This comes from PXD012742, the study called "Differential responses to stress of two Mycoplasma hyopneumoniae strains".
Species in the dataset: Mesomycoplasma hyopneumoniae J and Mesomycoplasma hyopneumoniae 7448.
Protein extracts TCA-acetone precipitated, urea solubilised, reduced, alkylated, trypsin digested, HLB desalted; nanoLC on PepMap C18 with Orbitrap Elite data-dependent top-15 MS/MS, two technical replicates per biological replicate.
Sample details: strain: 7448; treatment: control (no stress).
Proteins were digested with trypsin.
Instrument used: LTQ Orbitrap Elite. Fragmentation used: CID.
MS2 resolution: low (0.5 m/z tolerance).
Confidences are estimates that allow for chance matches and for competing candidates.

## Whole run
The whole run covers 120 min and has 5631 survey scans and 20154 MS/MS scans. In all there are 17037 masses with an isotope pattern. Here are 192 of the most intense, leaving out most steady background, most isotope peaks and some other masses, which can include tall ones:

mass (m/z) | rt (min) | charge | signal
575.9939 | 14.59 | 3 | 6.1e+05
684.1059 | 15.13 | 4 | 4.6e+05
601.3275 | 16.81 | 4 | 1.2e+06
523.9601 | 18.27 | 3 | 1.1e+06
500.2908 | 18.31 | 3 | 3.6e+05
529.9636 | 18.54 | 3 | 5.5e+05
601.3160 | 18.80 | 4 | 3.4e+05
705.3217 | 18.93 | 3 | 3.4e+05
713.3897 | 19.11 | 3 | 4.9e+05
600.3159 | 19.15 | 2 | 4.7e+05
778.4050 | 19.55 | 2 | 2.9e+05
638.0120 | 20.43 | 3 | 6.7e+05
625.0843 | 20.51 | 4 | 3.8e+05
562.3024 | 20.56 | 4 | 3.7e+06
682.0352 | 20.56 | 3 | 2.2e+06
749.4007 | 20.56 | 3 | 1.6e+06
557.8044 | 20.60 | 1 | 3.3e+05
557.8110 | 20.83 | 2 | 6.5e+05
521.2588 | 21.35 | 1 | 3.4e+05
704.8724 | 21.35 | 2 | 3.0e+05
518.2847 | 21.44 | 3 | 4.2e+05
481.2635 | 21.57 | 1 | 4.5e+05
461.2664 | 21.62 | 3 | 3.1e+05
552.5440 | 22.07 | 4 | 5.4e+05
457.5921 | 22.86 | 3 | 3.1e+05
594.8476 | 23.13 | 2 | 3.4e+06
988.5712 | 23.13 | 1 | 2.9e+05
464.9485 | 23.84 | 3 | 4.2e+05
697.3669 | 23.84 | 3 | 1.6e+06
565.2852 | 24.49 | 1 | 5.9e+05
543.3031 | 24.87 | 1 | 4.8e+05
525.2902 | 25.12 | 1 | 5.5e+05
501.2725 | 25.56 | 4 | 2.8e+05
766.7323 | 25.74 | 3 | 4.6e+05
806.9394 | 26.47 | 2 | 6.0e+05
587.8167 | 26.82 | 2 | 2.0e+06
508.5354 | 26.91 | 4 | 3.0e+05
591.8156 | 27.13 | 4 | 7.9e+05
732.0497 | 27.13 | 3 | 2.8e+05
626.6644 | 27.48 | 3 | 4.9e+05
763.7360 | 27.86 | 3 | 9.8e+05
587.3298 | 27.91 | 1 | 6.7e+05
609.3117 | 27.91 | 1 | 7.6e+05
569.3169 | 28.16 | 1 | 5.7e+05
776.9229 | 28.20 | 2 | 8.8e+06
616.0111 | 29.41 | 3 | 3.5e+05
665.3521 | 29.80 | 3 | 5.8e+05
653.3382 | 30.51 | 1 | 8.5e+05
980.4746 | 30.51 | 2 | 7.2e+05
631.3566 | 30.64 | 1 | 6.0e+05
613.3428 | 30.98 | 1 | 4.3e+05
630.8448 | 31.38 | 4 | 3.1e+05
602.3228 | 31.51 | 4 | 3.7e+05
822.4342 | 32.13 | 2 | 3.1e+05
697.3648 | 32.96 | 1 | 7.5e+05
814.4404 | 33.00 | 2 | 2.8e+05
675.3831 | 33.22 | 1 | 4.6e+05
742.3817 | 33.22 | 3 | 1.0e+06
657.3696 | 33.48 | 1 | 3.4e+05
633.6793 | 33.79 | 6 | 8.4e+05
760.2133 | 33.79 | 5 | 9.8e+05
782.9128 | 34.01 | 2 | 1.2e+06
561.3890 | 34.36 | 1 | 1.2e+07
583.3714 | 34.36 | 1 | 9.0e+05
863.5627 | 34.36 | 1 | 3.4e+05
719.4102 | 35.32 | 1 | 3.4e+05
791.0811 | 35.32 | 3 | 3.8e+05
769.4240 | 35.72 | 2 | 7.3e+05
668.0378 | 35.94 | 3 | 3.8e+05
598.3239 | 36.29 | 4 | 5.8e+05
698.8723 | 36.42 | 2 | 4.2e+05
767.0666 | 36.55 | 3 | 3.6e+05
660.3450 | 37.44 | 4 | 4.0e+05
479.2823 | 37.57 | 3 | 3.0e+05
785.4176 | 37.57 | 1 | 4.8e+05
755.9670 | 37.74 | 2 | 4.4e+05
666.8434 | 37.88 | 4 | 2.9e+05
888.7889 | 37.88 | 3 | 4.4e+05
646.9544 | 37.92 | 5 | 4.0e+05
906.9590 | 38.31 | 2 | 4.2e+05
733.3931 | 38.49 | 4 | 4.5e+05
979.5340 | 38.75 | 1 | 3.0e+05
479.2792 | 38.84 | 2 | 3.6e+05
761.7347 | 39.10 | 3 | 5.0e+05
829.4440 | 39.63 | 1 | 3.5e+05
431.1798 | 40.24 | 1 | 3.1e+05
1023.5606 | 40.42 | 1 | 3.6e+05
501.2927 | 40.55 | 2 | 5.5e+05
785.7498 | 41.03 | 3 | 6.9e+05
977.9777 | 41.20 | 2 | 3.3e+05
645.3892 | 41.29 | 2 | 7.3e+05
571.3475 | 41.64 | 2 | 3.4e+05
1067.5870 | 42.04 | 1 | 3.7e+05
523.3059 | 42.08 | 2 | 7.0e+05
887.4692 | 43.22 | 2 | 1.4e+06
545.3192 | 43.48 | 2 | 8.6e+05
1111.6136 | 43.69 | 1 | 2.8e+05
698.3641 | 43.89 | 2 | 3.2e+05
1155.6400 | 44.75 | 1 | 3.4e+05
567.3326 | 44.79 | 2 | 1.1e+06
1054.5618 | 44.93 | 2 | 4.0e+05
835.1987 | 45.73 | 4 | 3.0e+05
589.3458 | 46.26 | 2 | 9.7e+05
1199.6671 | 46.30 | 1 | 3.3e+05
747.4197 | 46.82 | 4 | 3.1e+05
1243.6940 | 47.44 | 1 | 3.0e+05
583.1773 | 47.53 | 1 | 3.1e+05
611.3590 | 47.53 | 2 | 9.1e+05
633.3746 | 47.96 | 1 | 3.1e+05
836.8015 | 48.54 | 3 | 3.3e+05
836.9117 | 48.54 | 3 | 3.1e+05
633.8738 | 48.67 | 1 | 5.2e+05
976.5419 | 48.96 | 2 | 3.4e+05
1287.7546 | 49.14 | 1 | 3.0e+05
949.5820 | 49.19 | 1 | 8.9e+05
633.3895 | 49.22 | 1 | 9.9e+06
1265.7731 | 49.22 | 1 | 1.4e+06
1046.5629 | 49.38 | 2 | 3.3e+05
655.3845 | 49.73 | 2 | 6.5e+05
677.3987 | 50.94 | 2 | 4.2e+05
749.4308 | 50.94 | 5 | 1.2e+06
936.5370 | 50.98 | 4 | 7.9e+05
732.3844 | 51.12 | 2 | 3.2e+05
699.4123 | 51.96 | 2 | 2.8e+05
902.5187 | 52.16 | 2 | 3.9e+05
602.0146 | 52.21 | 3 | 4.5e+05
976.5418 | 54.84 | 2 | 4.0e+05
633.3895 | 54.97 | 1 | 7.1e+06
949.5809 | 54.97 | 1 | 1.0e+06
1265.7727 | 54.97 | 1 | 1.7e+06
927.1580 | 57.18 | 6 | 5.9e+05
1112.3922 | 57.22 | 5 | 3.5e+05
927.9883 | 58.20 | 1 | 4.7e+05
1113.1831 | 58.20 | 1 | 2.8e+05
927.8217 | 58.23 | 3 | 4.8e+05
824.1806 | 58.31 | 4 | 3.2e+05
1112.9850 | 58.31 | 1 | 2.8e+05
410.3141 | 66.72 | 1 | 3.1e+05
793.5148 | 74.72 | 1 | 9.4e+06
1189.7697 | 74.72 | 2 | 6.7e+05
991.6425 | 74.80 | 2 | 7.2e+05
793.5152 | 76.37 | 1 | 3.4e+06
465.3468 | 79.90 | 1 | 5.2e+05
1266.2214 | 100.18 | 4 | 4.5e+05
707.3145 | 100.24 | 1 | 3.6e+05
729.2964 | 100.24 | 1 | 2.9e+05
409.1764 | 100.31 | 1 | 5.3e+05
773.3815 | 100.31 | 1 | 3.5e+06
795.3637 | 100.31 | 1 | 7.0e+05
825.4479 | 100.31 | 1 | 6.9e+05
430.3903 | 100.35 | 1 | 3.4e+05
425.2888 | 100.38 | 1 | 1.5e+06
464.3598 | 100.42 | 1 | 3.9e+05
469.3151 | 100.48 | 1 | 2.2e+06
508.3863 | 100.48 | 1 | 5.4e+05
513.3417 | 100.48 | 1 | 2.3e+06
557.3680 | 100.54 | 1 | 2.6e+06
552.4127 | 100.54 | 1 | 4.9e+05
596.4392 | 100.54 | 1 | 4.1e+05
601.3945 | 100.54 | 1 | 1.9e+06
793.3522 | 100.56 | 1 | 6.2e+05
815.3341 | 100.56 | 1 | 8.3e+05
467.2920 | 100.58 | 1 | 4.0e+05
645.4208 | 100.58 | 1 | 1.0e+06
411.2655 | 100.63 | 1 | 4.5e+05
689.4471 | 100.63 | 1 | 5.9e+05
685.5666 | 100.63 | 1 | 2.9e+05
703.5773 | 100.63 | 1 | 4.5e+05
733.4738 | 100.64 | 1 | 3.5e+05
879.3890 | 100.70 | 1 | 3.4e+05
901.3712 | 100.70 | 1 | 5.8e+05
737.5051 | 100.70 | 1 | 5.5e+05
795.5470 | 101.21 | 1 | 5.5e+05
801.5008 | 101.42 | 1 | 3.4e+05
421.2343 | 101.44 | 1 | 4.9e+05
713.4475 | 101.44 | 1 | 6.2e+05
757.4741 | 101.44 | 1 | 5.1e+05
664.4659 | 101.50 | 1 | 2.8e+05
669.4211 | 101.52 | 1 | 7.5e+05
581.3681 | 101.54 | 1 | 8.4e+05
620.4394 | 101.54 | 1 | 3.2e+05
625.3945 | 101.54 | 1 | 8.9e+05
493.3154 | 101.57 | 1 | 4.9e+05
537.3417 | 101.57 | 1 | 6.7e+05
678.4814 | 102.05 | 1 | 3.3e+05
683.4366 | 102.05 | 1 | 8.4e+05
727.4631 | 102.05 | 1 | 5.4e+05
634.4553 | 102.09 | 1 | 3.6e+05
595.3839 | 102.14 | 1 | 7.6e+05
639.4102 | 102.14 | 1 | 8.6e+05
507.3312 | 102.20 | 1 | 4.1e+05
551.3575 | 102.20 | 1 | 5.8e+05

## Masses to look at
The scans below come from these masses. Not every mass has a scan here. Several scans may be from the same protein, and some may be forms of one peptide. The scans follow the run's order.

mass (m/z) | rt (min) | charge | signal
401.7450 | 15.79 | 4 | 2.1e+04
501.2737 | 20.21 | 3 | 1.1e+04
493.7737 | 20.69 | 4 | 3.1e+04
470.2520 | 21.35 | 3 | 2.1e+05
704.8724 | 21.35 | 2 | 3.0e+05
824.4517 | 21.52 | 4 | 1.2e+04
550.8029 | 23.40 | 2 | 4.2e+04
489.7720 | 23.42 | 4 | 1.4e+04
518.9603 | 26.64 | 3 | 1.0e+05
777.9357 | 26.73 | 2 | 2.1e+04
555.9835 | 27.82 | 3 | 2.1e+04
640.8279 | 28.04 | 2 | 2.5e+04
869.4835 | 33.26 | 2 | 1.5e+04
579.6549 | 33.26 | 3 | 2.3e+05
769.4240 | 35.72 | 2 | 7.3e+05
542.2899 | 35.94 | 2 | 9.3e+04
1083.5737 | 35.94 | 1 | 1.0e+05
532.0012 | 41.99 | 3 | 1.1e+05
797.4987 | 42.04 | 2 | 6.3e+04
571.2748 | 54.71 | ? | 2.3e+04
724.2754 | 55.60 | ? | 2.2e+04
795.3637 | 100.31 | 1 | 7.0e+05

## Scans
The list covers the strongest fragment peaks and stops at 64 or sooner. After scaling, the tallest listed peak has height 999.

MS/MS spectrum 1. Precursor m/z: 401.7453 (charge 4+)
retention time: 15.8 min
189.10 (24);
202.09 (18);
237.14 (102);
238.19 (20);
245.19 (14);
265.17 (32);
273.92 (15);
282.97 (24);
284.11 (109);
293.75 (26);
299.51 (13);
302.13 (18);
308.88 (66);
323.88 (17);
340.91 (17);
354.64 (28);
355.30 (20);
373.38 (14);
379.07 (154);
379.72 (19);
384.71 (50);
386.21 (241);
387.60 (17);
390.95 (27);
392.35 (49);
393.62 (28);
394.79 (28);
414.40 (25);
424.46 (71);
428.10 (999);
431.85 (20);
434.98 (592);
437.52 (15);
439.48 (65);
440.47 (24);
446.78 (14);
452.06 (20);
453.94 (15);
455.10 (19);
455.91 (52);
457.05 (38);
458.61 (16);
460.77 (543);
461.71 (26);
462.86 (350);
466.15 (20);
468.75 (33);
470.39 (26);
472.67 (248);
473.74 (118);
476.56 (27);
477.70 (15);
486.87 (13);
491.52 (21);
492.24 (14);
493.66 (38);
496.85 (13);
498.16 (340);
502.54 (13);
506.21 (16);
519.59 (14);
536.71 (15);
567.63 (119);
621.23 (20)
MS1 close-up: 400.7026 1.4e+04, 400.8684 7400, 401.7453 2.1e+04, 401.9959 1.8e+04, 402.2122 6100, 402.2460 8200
Plausible peptides: {"TSIPAPIPPKLEGKR": "95%"}
Fragment assignments: 414.40 y_7++ | 462.86 y_8++ | 379.07 y_10+++ | 434.98 y_12+++ | 472.67 y_13+++ | 189.10 b_2 | 470.39 b_5 | 284.11 b_3-H2O or b_6++ | 567.63 y_10++ or b_6

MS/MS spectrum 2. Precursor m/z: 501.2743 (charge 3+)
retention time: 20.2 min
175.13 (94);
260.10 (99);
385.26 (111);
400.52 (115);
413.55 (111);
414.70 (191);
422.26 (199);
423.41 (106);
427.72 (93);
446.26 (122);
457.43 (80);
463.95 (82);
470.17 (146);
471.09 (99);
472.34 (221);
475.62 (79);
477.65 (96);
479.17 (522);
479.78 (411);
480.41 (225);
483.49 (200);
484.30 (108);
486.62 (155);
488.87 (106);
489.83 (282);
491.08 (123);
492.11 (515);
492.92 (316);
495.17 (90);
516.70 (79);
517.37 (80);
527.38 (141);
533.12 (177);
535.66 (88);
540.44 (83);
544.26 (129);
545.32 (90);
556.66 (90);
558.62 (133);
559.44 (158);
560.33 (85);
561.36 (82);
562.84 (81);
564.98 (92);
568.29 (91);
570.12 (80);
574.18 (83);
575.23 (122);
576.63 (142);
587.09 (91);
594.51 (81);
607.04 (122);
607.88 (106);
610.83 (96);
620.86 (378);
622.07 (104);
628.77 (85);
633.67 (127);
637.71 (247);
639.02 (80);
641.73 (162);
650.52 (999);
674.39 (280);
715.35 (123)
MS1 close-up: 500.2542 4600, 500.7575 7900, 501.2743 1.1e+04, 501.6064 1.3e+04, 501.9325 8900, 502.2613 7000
Plausible peptides: {"AMAKQANIDLADLK": "80%"}
Fragment assignments: 260.10 y_2 | 446.26 y_4 | 559.44 y_5 | 674.39 y_6 | 650.52 y_12++ | 715.35 b_7 | 414.70 b_8++ | 472.34 b_9++ | 175.13 a_2

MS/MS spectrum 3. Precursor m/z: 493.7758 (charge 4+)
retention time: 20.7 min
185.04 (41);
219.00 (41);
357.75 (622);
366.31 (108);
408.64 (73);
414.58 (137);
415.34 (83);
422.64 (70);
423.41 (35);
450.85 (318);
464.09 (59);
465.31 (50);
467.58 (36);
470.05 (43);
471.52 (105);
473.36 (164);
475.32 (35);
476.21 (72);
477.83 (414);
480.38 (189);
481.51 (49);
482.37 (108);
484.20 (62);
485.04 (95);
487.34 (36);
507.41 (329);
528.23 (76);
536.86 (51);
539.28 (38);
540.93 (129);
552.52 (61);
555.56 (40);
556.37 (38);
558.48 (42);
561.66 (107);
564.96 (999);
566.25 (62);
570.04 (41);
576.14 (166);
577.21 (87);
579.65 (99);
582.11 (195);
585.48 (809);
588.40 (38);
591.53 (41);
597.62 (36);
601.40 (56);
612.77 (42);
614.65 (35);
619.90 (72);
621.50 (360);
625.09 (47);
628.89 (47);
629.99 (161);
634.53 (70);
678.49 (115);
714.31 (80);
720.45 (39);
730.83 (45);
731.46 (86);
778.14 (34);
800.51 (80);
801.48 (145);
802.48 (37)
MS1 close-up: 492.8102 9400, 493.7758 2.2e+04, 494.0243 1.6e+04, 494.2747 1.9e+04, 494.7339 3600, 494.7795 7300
Plausible peptides: {"AM[Oxidation]AKQANIDLADLKIQGR": "99%"}
Fragment assignments: 473.36 y_4 | 601.40 y_5 | 357.75 y_6++ | 450.85 y_8++ | 507.41 y_9++ | 564.96 y_10++ | 621.50 y_11++ | 678.49 y_12++ | 778.14 y_14++ | 561.66 y_15+++ | 585.48 y_16+++ | 219.00 b_2 | 731.46 b_7 | 366.31 b_7++ | 480.38 b_9++ | 536.86 b_10++ | 629.99 b_12++

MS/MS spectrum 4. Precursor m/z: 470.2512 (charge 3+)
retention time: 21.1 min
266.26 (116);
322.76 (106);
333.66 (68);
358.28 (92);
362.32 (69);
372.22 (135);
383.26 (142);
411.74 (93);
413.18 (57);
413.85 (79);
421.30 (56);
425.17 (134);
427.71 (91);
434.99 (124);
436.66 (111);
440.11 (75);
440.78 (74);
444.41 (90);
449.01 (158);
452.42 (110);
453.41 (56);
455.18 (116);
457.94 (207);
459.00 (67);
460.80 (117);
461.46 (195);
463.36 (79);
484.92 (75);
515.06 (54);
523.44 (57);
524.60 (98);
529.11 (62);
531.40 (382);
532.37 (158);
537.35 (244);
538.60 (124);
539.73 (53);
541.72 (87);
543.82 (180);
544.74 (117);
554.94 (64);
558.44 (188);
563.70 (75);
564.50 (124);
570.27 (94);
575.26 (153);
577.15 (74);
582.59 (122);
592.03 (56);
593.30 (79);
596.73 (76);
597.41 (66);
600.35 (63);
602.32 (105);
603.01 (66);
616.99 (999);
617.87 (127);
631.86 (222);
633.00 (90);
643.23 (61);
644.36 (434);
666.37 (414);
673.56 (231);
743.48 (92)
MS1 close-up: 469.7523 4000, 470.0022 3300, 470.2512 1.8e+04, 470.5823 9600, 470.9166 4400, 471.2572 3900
Plausible peptides: {"KIEASDVENYIK": "99%"}
Fragment assignments: 537.35 y_4 | 666.37 y_5 | 383.26 y_6++ | 440.78 y_7++ | 644.36 b_6 | 322.76 b_6++ | 743.48 b_7 | 372.22 b_7++ | 436.66 b_8++ | 575.26 b_10++ or y_10-H2O++ | 631.86 b_11++ or y_11-H2O++

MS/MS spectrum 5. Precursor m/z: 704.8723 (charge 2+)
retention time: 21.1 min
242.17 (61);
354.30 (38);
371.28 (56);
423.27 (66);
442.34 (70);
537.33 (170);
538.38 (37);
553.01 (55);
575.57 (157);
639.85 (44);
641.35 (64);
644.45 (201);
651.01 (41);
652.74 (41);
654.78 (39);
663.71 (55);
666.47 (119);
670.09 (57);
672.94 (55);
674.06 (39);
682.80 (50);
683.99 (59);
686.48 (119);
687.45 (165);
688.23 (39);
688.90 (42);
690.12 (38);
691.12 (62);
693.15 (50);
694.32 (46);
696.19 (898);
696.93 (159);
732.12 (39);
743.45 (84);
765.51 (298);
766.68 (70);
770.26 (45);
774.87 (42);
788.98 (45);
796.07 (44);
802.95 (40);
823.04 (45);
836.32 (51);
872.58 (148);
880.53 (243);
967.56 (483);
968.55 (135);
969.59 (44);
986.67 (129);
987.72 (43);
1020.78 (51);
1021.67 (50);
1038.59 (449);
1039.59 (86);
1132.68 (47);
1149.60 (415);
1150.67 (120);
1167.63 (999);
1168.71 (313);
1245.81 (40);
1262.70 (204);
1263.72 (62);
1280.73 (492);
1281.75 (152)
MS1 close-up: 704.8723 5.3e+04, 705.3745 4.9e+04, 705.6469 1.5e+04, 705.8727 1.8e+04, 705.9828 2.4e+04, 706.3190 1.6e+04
Same neutral mass as scan 4, in a different charge state and at about the same time. Shared peaks include scan 4's b_6, b_7, y_4 and y_5.
Plausible peptides: {"KIEASDVENYIK": "99%"}
Fragment assignments: 423.27 y_3 | 537.33 y_4 | 666.47 y_5 | 765.51 y_6 | 880.53 y_7 | 967.56 y_8 | 1038.59 y_9 | 1167.63 y_10 | 1280.73 y_11 | 371.28 b_3 | 442.34 b_4 | 644.45 b_6 | 743.45 b_7 | 872.58 b_8 | 986.67 b_9 | 1149.60 b_10 | 1262.70 b_11 | 354.30 b_3-NH3 | 1132.68 b_10-NH3 | 1245.81 b_11-NH3 | 575.57 b_10++ or y_10-H2O++ | 696.19 p-H2O++ | 538.38 y_4 M+1 | 766.68 y_6 M+1 | 987.72 b_9 M+1 | 1039.59 y_9 M+1 | 1150.67 b_10 M+1 | 1168.71 y_10 M+1 | 1281.75 y_11 M+1

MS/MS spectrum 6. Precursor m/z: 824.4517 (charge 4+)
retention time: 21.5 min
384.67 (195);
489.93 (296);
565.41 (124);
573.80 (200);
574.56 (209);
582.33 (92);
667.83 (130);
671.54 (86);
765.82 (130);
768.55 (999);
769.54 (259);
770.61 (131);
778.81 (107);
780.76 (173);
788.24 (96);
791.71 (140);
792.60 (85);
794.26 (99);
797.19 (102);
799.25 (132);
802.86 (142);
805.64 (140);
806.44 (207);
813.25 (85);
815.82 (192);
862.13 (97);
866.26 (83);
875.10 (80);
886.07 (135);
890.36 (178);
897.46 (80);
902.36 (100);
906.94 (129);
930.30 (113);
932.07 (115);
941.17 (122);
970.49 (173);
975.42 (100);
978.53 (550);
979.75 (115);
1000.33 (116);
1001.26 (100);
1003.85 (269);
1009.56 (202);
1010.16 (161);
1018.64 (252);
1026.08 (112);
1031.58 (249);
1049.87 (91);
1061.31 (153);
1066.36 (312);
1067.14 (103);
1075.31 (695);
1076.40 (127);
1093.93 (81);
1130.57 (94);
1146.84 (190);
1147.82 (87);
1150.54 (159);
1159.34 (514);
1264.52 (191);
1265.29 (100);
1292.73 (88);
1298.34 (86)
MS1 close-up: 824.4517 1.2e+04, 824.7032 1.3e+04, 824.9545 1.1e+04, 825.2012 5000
Plausible peptides: {"SAQTSAEKVEVSSSQAEKTSIPAPIPPKLEGK": "90%"}
Fragment assignments: 574.56 y_5 | 671.54 y_6 | 768.55 y_7 | 978.53 y_9 | 1049.87 y_10 | 1146.84 y_11 | 941.17 y_27+++ | 1031.58 b_10 | 1130.57 b_11 | 975.42 b_19++ | 1018.64 b_20++ | 1075.31 b_21++ | 1159.34 b_23++ | 1264.52 b_25++ | 1066.36 b_21-H2O++ | 769.54 y_7 M+1 | 1147.82 y_11 M+1

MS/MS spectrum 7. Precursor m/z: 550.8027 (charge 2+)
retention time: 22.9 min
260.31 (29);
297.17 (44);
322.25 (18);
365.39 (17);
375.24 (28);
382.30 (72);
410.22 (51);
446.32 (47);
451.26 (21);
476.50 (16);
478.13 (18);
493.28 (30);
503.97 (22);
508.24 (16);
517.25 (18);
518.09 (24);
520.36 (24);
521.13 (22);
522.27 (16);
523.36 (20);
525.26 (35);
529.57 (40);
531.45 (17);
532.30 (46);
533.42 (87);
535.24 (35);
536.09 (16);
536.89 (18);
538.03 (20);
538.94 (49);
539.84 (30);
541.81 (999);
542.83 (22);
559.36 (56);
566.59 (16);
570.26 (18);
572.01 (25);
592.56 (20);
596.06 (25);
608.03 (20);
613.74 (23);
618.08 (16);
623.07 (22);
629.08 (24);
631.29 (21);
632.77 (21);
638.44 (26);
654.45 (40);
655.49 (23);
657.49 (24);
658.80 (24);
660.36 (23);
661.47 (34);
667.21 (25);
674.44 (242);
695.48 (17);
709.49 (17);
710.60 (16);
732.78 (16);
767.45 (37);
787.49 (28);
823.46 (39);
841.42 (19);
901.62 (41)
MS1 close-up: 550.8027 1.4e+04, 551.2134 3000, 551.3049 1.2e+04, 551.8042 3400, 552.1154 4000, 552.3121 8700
Plausible peptides: {"QANIDLADLK": "99%"}
Fragment assignments: 260.31 y_2 | 375.24 y_3 | 446.32 y_4 | 559.36 y_5 | 674.44 y_6 | 787.49 y_7 | 901.62 y_8 | 841.42 b_8 | 297.17 b_3-NH3 | 410.22 b_4-NH3 | 525.26 b_5-NH3 | 638.44 b_6-NH3 | 823.46 b_8-H2O | 541.81 p-H2O++

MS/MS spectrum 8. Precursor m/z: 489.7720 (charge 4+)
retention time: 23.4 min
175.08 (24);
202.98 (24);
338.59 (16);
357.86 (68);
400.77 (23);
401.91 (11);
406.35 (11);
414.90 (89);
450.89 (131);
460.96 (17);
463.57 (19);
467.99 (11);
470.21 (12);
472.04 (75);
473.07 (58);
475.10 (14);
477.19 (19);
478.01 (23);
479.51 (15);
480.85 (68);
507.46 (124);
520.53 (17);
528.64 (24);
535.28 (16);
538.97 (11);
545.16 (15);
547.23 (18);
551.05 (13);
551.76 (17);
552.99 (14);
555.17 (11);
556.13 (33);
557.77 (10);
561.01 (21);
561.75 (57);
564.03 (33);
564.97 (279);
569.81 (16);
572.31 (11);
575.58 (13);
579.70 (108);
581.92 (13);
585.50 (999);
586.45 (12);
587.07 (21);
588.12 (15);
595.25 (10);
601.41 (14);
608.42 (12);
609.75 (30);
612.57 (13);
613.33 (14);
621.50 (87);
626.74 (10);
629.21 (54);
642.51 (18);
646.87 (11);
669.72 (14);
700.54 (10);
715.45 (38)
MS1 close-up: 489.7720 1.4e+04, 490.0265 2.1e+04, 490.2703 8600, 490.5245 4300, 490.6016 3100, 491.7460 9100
Compared with scan 3, the neutral mass is about 16.02 Da lighter. The peaks in common include scan 3's y_8++, y_9++, y_10++, y_11++, y_15+++ and y_16+++. Shifted by that mass, divided by the ion's charge: that scan's b_2 to 202.98, b_7 to 715.45, b_10++ to 528.64.
Plausible peptides: {"AMAKQANIDLADLKIQGR": "99%"}
Fragment assignments: 450.89 y_8++ | 507.46 y_9++ | 564.97 y_10++ | 621.50 y_11++ | 561.75 y_15+++ | 585.50 y_16+++ | 202.98 b_2 | 715.45 b_7 | 528.64 b_10++ | 414.90 b_8++ or y_11+++ | 579.70 y_16-H2O+++ or y_16-NH3+++

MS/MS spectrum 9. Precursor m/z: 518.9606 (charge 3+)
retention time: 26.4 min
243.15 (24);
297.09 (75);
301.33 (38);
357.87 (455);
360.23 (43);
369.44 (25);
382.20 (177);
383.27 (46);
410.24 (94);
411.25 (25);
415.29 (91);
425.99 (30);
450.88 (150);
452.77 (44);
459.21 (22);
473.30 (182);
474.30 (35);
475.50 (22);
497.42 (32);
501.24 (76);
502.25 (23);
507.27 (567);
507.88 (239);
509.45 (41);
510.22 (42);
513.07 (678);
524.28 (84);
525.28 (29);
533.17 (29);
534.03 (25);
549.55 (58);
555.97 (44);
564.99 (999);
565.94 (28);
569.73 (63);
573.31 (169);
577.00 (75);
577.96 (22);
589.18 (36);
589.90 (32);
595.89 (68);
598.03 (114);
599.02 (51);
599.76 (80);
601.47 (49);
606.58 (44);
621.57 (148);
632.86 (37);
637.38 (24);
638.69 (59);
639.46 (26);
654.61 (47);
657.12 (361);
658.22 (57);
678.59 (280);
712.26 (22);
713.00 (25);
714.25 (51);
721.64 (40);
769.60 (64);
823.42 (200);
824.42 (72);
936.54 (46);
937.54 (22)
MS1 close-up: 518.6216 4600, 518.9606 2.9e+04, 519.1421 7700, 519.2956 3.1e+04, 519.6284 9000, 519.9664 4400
Compared with scan 8, the neutral mass is about 401.20 Da lighter. Recurring here: that scan's y_8++, y_9++, y_10++ and y_11++.
Plausible peptides: {"QANIDLADLKIQGR": "99%"}
Fragment assignments: 360.23 y_3 | 473.30 y_4 | 601.47 y_5 | 357.87 y_6++ | 415.29 y_7++ | 450.88 y_8++ | 507.27 y_9++ | 564.99 y_10++ | 621.57 y_11++ | 678.59 y_12++ | 410.24 b_4-NH3 | 524.28 b_5-H2O | 823.42 b_8-H2O | 513.07 p-H2O+++ | 411.25 b_4-NH3 M+1 | 474.30 y_4 M+1 | 824.42 b_8-H2O M+1

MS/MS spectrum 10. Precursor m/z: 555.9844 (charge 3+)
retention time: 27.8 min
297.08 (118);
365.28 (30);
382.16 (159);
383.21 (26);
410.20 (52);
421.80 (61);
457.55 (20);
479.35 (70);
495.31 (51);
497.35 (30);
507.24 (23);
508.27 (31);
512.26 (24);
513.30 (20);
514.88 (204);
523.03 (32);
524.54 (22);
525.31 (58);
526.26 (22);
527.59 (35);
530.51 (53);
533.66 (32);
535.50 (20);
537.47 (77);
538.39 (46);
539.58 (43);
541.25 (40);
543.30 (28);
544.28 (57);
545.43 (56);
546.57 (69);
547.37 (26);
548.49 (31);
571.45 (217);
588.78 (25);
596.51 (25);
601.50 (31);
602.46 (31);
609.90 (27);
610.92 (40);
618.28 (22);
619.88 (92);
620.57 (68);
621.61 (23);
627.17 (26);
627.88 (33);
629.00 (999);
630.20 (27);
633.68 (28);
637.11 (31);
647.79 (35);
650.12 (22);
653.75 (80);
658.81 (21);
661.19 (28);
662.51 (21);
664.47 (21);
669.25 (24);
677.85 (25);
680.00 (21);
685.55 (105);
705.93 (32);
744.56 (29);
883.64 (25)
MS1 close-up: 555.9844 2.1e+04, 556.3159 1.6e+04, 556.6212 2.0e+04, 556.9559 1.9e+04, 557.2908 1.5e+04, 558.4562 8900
Plausible peptides: {"[Gln->pyro-Glu]-QANIDLADLKIQGRK": "99%"}
Fragment assignments: 601.50 y_5 | 514.88 y_9++ | 571.45 y_10++ | 629.00 y_11++ | 685.55 y_12++ | 297.08 b_3 | 410.20 b_4 | 525.31 b_5 | 653.75 b_12++ | 619.88 y_11-H2O++ | 382.16 a_4 | 526.26 b_5 M+1

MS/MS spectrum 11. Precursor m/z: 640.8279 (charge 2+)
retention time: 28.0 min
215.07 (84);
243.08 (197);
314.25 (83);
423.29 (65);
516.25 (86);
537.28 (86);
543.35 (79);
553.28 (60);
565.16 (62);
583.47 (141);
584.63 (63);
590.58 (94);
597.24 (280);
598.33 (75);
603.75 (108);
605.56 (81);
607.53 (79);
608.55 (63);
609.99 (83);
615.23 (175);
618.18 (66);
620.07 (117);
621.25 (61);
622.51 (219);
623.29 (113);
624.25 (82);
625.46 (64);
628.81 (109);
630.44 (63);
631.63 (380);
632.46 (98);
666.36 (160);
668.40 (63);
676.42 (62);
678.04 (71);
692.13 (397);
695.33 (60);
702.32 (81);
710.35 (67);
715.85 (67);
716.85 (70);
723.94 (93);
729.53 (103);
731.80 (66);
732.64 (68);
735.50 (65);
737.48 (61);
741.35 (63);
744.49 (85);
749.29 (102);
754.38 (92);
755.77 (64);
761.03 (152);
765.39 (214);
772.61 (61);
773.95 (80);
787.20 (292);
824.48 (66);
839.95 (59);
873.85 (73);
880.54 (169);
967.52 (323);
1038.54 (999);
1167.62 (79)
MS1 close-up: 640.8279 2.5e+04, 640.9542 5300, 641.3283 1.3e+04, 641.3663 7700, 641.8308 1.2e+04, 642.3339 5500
Compared with scan 5, the neutral mass is about 128.09 Da lighter. The peaks in common include that scan's y_3, y_4, y_5, y_6, y_7, y_8, y_9 and y_10. Shifted by that mass: scan 5's b_3 to 243.08 (b_2 here), b_4 to 314.25 (b_3 here), b_6 to 516.25 (b_5 here), b_7 to 615.23 (b_6 here), b_8 to 744.49 (b_7 here).
Plausible peptides: {"IEASDVENYIK": "99%"}
Fragment assignments: 423.29 y_3 | 537.28 y_4 | 666.36 y_5 | 765.39 y_6 | 880.54 y_7 | 967.52 y_8 | 1038.54 y_9 | 1167.62 y_10 | 243.08 b_2 | 314.25 b_3 | 516.25 b_5 | 615.23 b_6 | 744.49 b_7 | 597.24 b_6-H2O | 215.07 a_2 | 631.63 p-H2O++

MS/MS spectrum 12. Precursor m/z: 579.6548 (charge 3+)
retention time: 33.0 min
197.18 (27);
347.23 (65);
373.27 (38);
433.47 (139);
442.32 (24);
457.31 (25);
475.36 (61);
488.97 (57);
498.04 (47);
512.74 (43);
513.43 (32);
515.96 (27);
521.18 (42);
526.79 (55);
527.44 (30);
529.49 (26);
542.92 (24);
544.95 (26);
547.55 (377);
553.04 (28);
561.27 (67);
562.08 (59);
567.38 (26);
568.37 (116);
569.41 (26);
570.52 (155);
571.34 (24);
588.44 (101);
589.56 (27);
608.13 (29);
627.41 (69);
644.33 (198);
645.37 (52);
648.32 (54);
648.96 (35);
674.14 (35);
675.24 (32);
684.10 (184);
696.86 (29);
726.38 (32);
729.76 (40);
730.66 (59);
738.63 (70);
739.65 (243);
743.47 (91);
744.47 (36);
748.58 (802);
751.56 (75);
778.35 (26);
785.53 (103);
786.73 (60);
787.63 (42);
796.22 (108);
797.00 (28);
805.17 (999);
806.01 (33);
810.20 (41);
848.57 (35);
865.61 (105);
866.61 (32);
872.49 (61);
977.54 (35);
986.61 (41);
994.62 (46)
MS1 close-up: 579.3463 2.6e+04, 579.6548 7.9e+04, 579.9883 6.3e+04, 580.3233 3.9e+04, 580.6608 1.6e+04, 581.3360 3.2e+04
Relative to scan 4, the neutral mass is about 328.21 Da heavier. The peaks in common include scan 4's b_6 and b_7. Shifted by that mass, divided by the ion's charge: scan 4's y_4 to 865.61 (y_7 here), y_5 to 994.62 (y_8 here), y_6++ to 547.55 (y_9++ here).
Plausible peptides: {"KIEASDVENYIKSLK": "99%"}
Fragment assignments: 347.23 y_3 | 475.36 y_4 | 588.44 y_5 | 751.56 y_6 | 865.61 y_7 | 433.47 y_7++ | 994.62 y_8 | 547.55 y_9++ | 684.10 y_12++ | 748.58 y_13++ | 805.17 y_14++ | 442.32 b_4 | 529.49 b_5 | 644.33 b_6 | 743.47 b_7 | 872.49 b_8 | 986.61 b_9 | 457.31 y_4-H2O | 570.52 y_5-H2O | 739.65 b_13++ or y_13-H2O++ | 796.22 b_14++ or y_14-H2O++ | 571.34 y_5-H2O M+1 | 589.56 y_5 M+1 | 645.37 b_6 M+1 | 744.47 b_7 M+1 | 866.61 y_7 M+1

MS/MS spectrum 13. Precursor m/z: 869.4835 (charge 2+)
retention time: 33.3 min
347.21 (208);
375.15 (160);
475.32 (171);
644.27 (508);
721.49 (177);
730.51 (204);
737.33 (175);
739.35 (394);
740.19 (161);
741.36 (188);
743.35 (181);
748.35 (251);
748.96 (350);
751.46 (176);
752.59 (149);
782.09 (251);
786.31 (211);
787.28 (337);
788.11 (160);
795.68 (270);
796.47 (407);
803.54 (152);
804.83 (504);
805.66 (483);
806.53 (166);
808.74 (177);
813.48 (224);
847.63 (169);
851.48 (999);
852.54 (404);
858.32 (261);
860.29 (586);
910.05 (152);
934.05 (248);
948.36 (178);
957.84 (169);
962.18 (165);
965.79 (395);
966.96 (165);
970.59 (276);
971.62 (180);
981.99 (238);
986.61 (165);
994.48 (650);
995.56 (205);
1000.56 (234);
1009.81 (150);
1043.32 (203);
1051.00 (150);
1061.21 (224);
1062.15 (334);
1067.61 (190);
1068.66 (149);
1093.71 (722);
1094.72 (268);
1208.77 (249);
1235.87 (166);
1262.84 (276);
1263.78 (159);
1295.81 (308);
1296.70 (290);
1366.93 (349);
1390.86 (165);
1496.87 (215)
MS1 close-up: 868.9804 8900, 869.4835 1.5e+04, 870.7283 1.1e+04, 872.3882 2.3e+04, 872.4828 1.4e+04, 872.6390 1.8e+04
Plausible peptides: {"KIEASDVENYIKSLK as its M+1 isotope": "99%"}
Fragment assignments: 347.21 y_3 | 475.32 y_4 | 751.46 y_6 | 994.48 y_8 | 1093.71 y_9 | 1208.77 y_10 | 1295.81 y_11 | 1366.93 y_12 | 644.27 b_6 | 743.35 b_7 | 986.61 b_9 | 1262.84 b_11 | 1390.86 b_12 | 847.63 y_7-H2O | 860.29 p-H2O++ | 995.56 y_8 M+1 | 1094.72 y_9 M+1 | 1263.78 b_11 M+1 | 1296.70 y_11 M+1

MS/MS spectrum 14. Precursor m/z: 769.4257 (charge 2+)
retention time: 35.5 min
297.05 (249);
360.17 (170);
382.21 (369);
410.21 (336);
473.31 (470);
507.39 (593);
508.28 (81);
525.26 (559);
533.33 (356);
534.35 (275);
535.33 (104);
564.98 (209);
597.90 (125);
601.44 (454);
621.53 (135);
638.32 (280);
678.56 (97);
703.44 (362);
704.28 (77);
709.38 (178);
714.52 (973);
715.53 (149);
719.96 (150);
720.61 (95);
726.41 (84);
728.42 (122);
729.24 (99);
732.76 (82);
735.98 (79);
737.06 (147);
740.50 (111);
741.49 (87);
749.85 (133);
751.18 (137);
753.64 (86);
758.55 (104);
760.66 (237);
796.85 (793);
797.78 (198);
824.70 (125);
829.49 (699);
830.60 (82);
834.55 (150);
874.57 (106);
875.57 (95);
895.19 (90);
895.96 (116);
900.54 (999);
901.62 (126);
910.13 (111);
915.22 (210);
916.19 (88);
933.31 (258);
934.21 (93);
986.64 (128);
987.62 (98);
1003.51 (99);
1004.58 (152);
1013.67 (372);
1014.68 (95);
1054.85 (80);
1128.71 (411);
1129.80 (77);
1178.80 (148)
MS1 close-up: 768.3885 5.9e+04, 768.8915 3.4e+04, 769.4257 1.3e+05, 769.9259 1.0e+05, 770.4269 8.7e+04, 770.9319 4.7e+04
Against scan 9, this peptide measures about 17.02 Da lighter. Recurring here: that scan's y_3, y_4, y_5, y_9++, y_10++, y_11++ and y_12++.
Plausible peptides: {"[Gln->pyro-Glu]-QANIDLADLKIQGR": "99%"}
Fragment assignments: 360.17 y_3 | 473.31 y_4 | 601.44 y_5 | 714.52 y_6 | 829.49 y_7 | 900.54 y_8 | 1013.67 y_9 | 507.39 y_9++ | 1128.71 y_10 | 564.98 y_10++ | 621.53 y_11++ | 678.56 y_12++ | 297.05 b_3 | 410.21 b_4 | 525.26 b_5 | 638.32 b_6 | 709.38 b_7 | 533.33 b_10++ | 1178.80 b_11 | 382.21 a_4 | 760.66 p-H2O++ | 715.53 y_6 M+1 | 830.60 y_7 M+1 | 901.62 y_8 M+1 | 1014.68 y_9 M+1 | 1129.80 y_10 M+1

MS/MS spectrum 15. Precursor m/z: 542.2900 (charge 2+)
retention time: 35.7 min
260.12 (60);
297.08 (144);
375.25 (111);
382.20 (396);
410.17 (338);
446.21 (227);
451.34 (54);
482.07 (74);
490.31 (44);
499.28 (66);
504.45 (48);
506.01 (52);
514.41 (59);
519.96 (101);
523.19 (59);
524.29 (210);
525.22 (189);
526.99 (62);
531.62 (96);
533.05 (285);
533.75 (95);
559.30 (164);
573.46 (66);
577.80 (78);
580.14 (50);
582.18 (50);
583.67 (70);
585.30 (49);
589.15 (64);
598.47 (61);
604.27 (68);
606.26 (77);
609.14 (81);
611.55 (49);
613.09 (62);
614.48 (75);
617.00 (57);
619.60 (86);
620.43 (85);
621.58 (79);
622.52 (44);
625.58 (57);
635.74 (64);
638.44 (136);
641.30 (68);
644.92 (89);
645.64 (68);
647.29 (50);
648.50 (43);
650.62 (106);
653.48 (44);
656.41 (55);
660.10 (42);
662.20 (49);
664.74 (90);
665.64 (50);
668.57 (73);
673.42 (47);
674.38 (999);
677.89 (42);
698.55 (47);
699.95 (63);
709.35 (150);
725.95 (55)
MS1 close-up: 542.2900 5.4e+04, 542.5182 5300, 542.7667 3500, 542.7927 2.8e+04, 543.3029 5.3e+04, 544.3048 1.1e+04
Compared with scan 7, this peptide measures about 17.03 Da lighter. Recurring here: scan 7's y_2, y_3, y_4, y_5 and y_6.
Plausible peptides: {"[Gln->pyro-Glu]-QANIDLADLK": "99%"}
Fragment assignments: 260.12 y_2 | 375.25 y_3 | 446.21 y_4 | 559.30 y_5 | 674.38 y_6 | 297.08 b_3 | 410.17 b_4 | 638.44 b_6 | 709.35 b_7 | 382.20 a_4

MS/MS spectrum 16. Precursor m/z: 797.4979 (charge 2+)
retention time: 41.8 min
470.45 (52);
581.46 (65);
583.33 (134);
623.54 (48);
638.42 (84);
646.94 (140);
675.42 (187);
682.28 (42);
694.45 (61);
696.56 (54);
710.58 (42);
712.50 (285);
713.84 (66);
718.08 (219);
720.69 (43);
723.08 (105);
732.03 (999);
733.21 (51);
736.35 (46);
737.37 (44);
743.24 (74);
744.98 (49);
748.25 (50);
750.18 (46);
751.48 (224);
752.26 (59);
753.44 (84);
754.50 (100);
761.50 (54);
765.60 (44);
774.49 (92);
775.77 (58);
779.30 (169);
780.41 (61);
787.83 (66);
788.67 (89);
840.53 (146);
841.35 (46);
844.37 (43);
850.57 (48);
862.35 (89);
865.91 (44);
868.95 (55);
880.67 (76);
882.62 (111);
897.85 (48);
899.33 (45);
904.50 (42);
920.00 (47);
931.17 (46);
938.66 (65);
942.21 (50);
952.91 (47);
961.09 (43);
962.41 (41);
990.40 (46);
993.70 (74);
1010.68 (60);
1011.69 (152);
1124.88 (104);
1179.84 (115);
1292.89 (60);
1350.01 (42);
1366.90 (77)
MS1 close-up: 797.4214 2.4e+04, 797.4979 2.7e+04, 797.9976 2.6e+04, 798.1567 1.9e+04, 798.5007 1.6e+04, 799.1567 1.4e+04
Plausible peptides: {"VKELLEKPEILGIL": "99%"}
Fragment assignments: 754.50 y_7 | 882.62 y_8 | 1011.69 y_9 | 1124.88 y_10 | 1366.90 y_12 | 470.45 b_4 | 583.33 b_5 | 712.50 b_6 | 840.53 b_7 | 1179.84 b_10 | 1292.89 b_11 | 646.94 b_11++ | 732.03 b_13++ | 993.70 y_9-H2O | 694.45 b_6-H2O | 788.67 p-H2O++ | 841.35 b_7 M+1

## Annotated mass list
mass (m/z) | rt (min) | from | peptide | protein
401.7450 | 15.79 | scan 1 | TSIPAPIPPKLEGKR | pdhC
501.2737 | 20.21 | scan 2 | AMAKQANIDLADLK (uncertain) | pdhC, if the peptide is right
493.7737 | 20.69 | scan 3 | AM[Oxidation]AKQANIDLADLKIQGR | pdhC
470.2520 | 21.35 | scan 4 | KIEASDVENYIK | pdhC
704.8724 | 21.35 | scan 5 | KIEASDVENYIK | pdhC
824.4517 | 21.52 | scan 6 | SAQTSAEKVEVSSSQAEKTSIPAPIPPKLEGK | pdhC
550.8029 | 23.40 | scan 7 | QANIDLADLK | pdhC
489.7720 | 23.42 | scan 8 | AMAKQANIDLADLKIQGR | pdhC
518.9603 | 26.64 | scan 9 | QANIDLADLKIQGR | pdhC
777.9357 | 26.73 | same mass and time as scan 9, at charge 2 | QANIDLADLKIQGR | pdhC
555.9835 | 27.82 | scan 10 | [Gln->pyro-Glu]-QANIDLADLKIQGRK | pdhC
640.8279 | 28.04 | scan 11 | IEASDVENYIK | pdhC
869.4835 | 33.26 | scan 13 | KIEASDVENYIKSLK as its M+1 isotope | pdhC
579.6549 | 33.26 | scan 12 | KIEASDVENYIKSLK | pdhC
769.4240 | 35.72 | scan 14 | [Gln->pyro-Glu]-QANIDLADLKIQGR | pdhC
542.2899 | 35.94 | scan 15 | [Gln->pyro-Glu]-QANIDLADLK | pdhC
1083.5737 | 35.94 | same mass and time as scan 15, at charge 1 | [Gln->pyro-Glu]-QANIDLADLK | pdhC
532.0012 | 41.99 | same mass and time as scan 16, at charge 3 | VKELLEKPEILGIL | pdhC
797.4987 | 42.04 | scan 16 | VKELLEKPEILGIL | pdhC
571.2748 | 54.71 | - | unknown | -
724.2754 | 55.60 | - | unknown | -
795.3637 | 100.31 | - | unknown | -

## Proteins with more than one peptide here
- Scans 1, 3, 4, 5, 6, 7, 8, 9, 10, 11, 12, 13, 14, 15 and 16: 10 peptides of Dihydrolipoamide acetyltransferase (pdhC, Q4A7L7). These scans cover residues 12-77 and 292-305 of its 305 residues. Scan 2 may belong here too.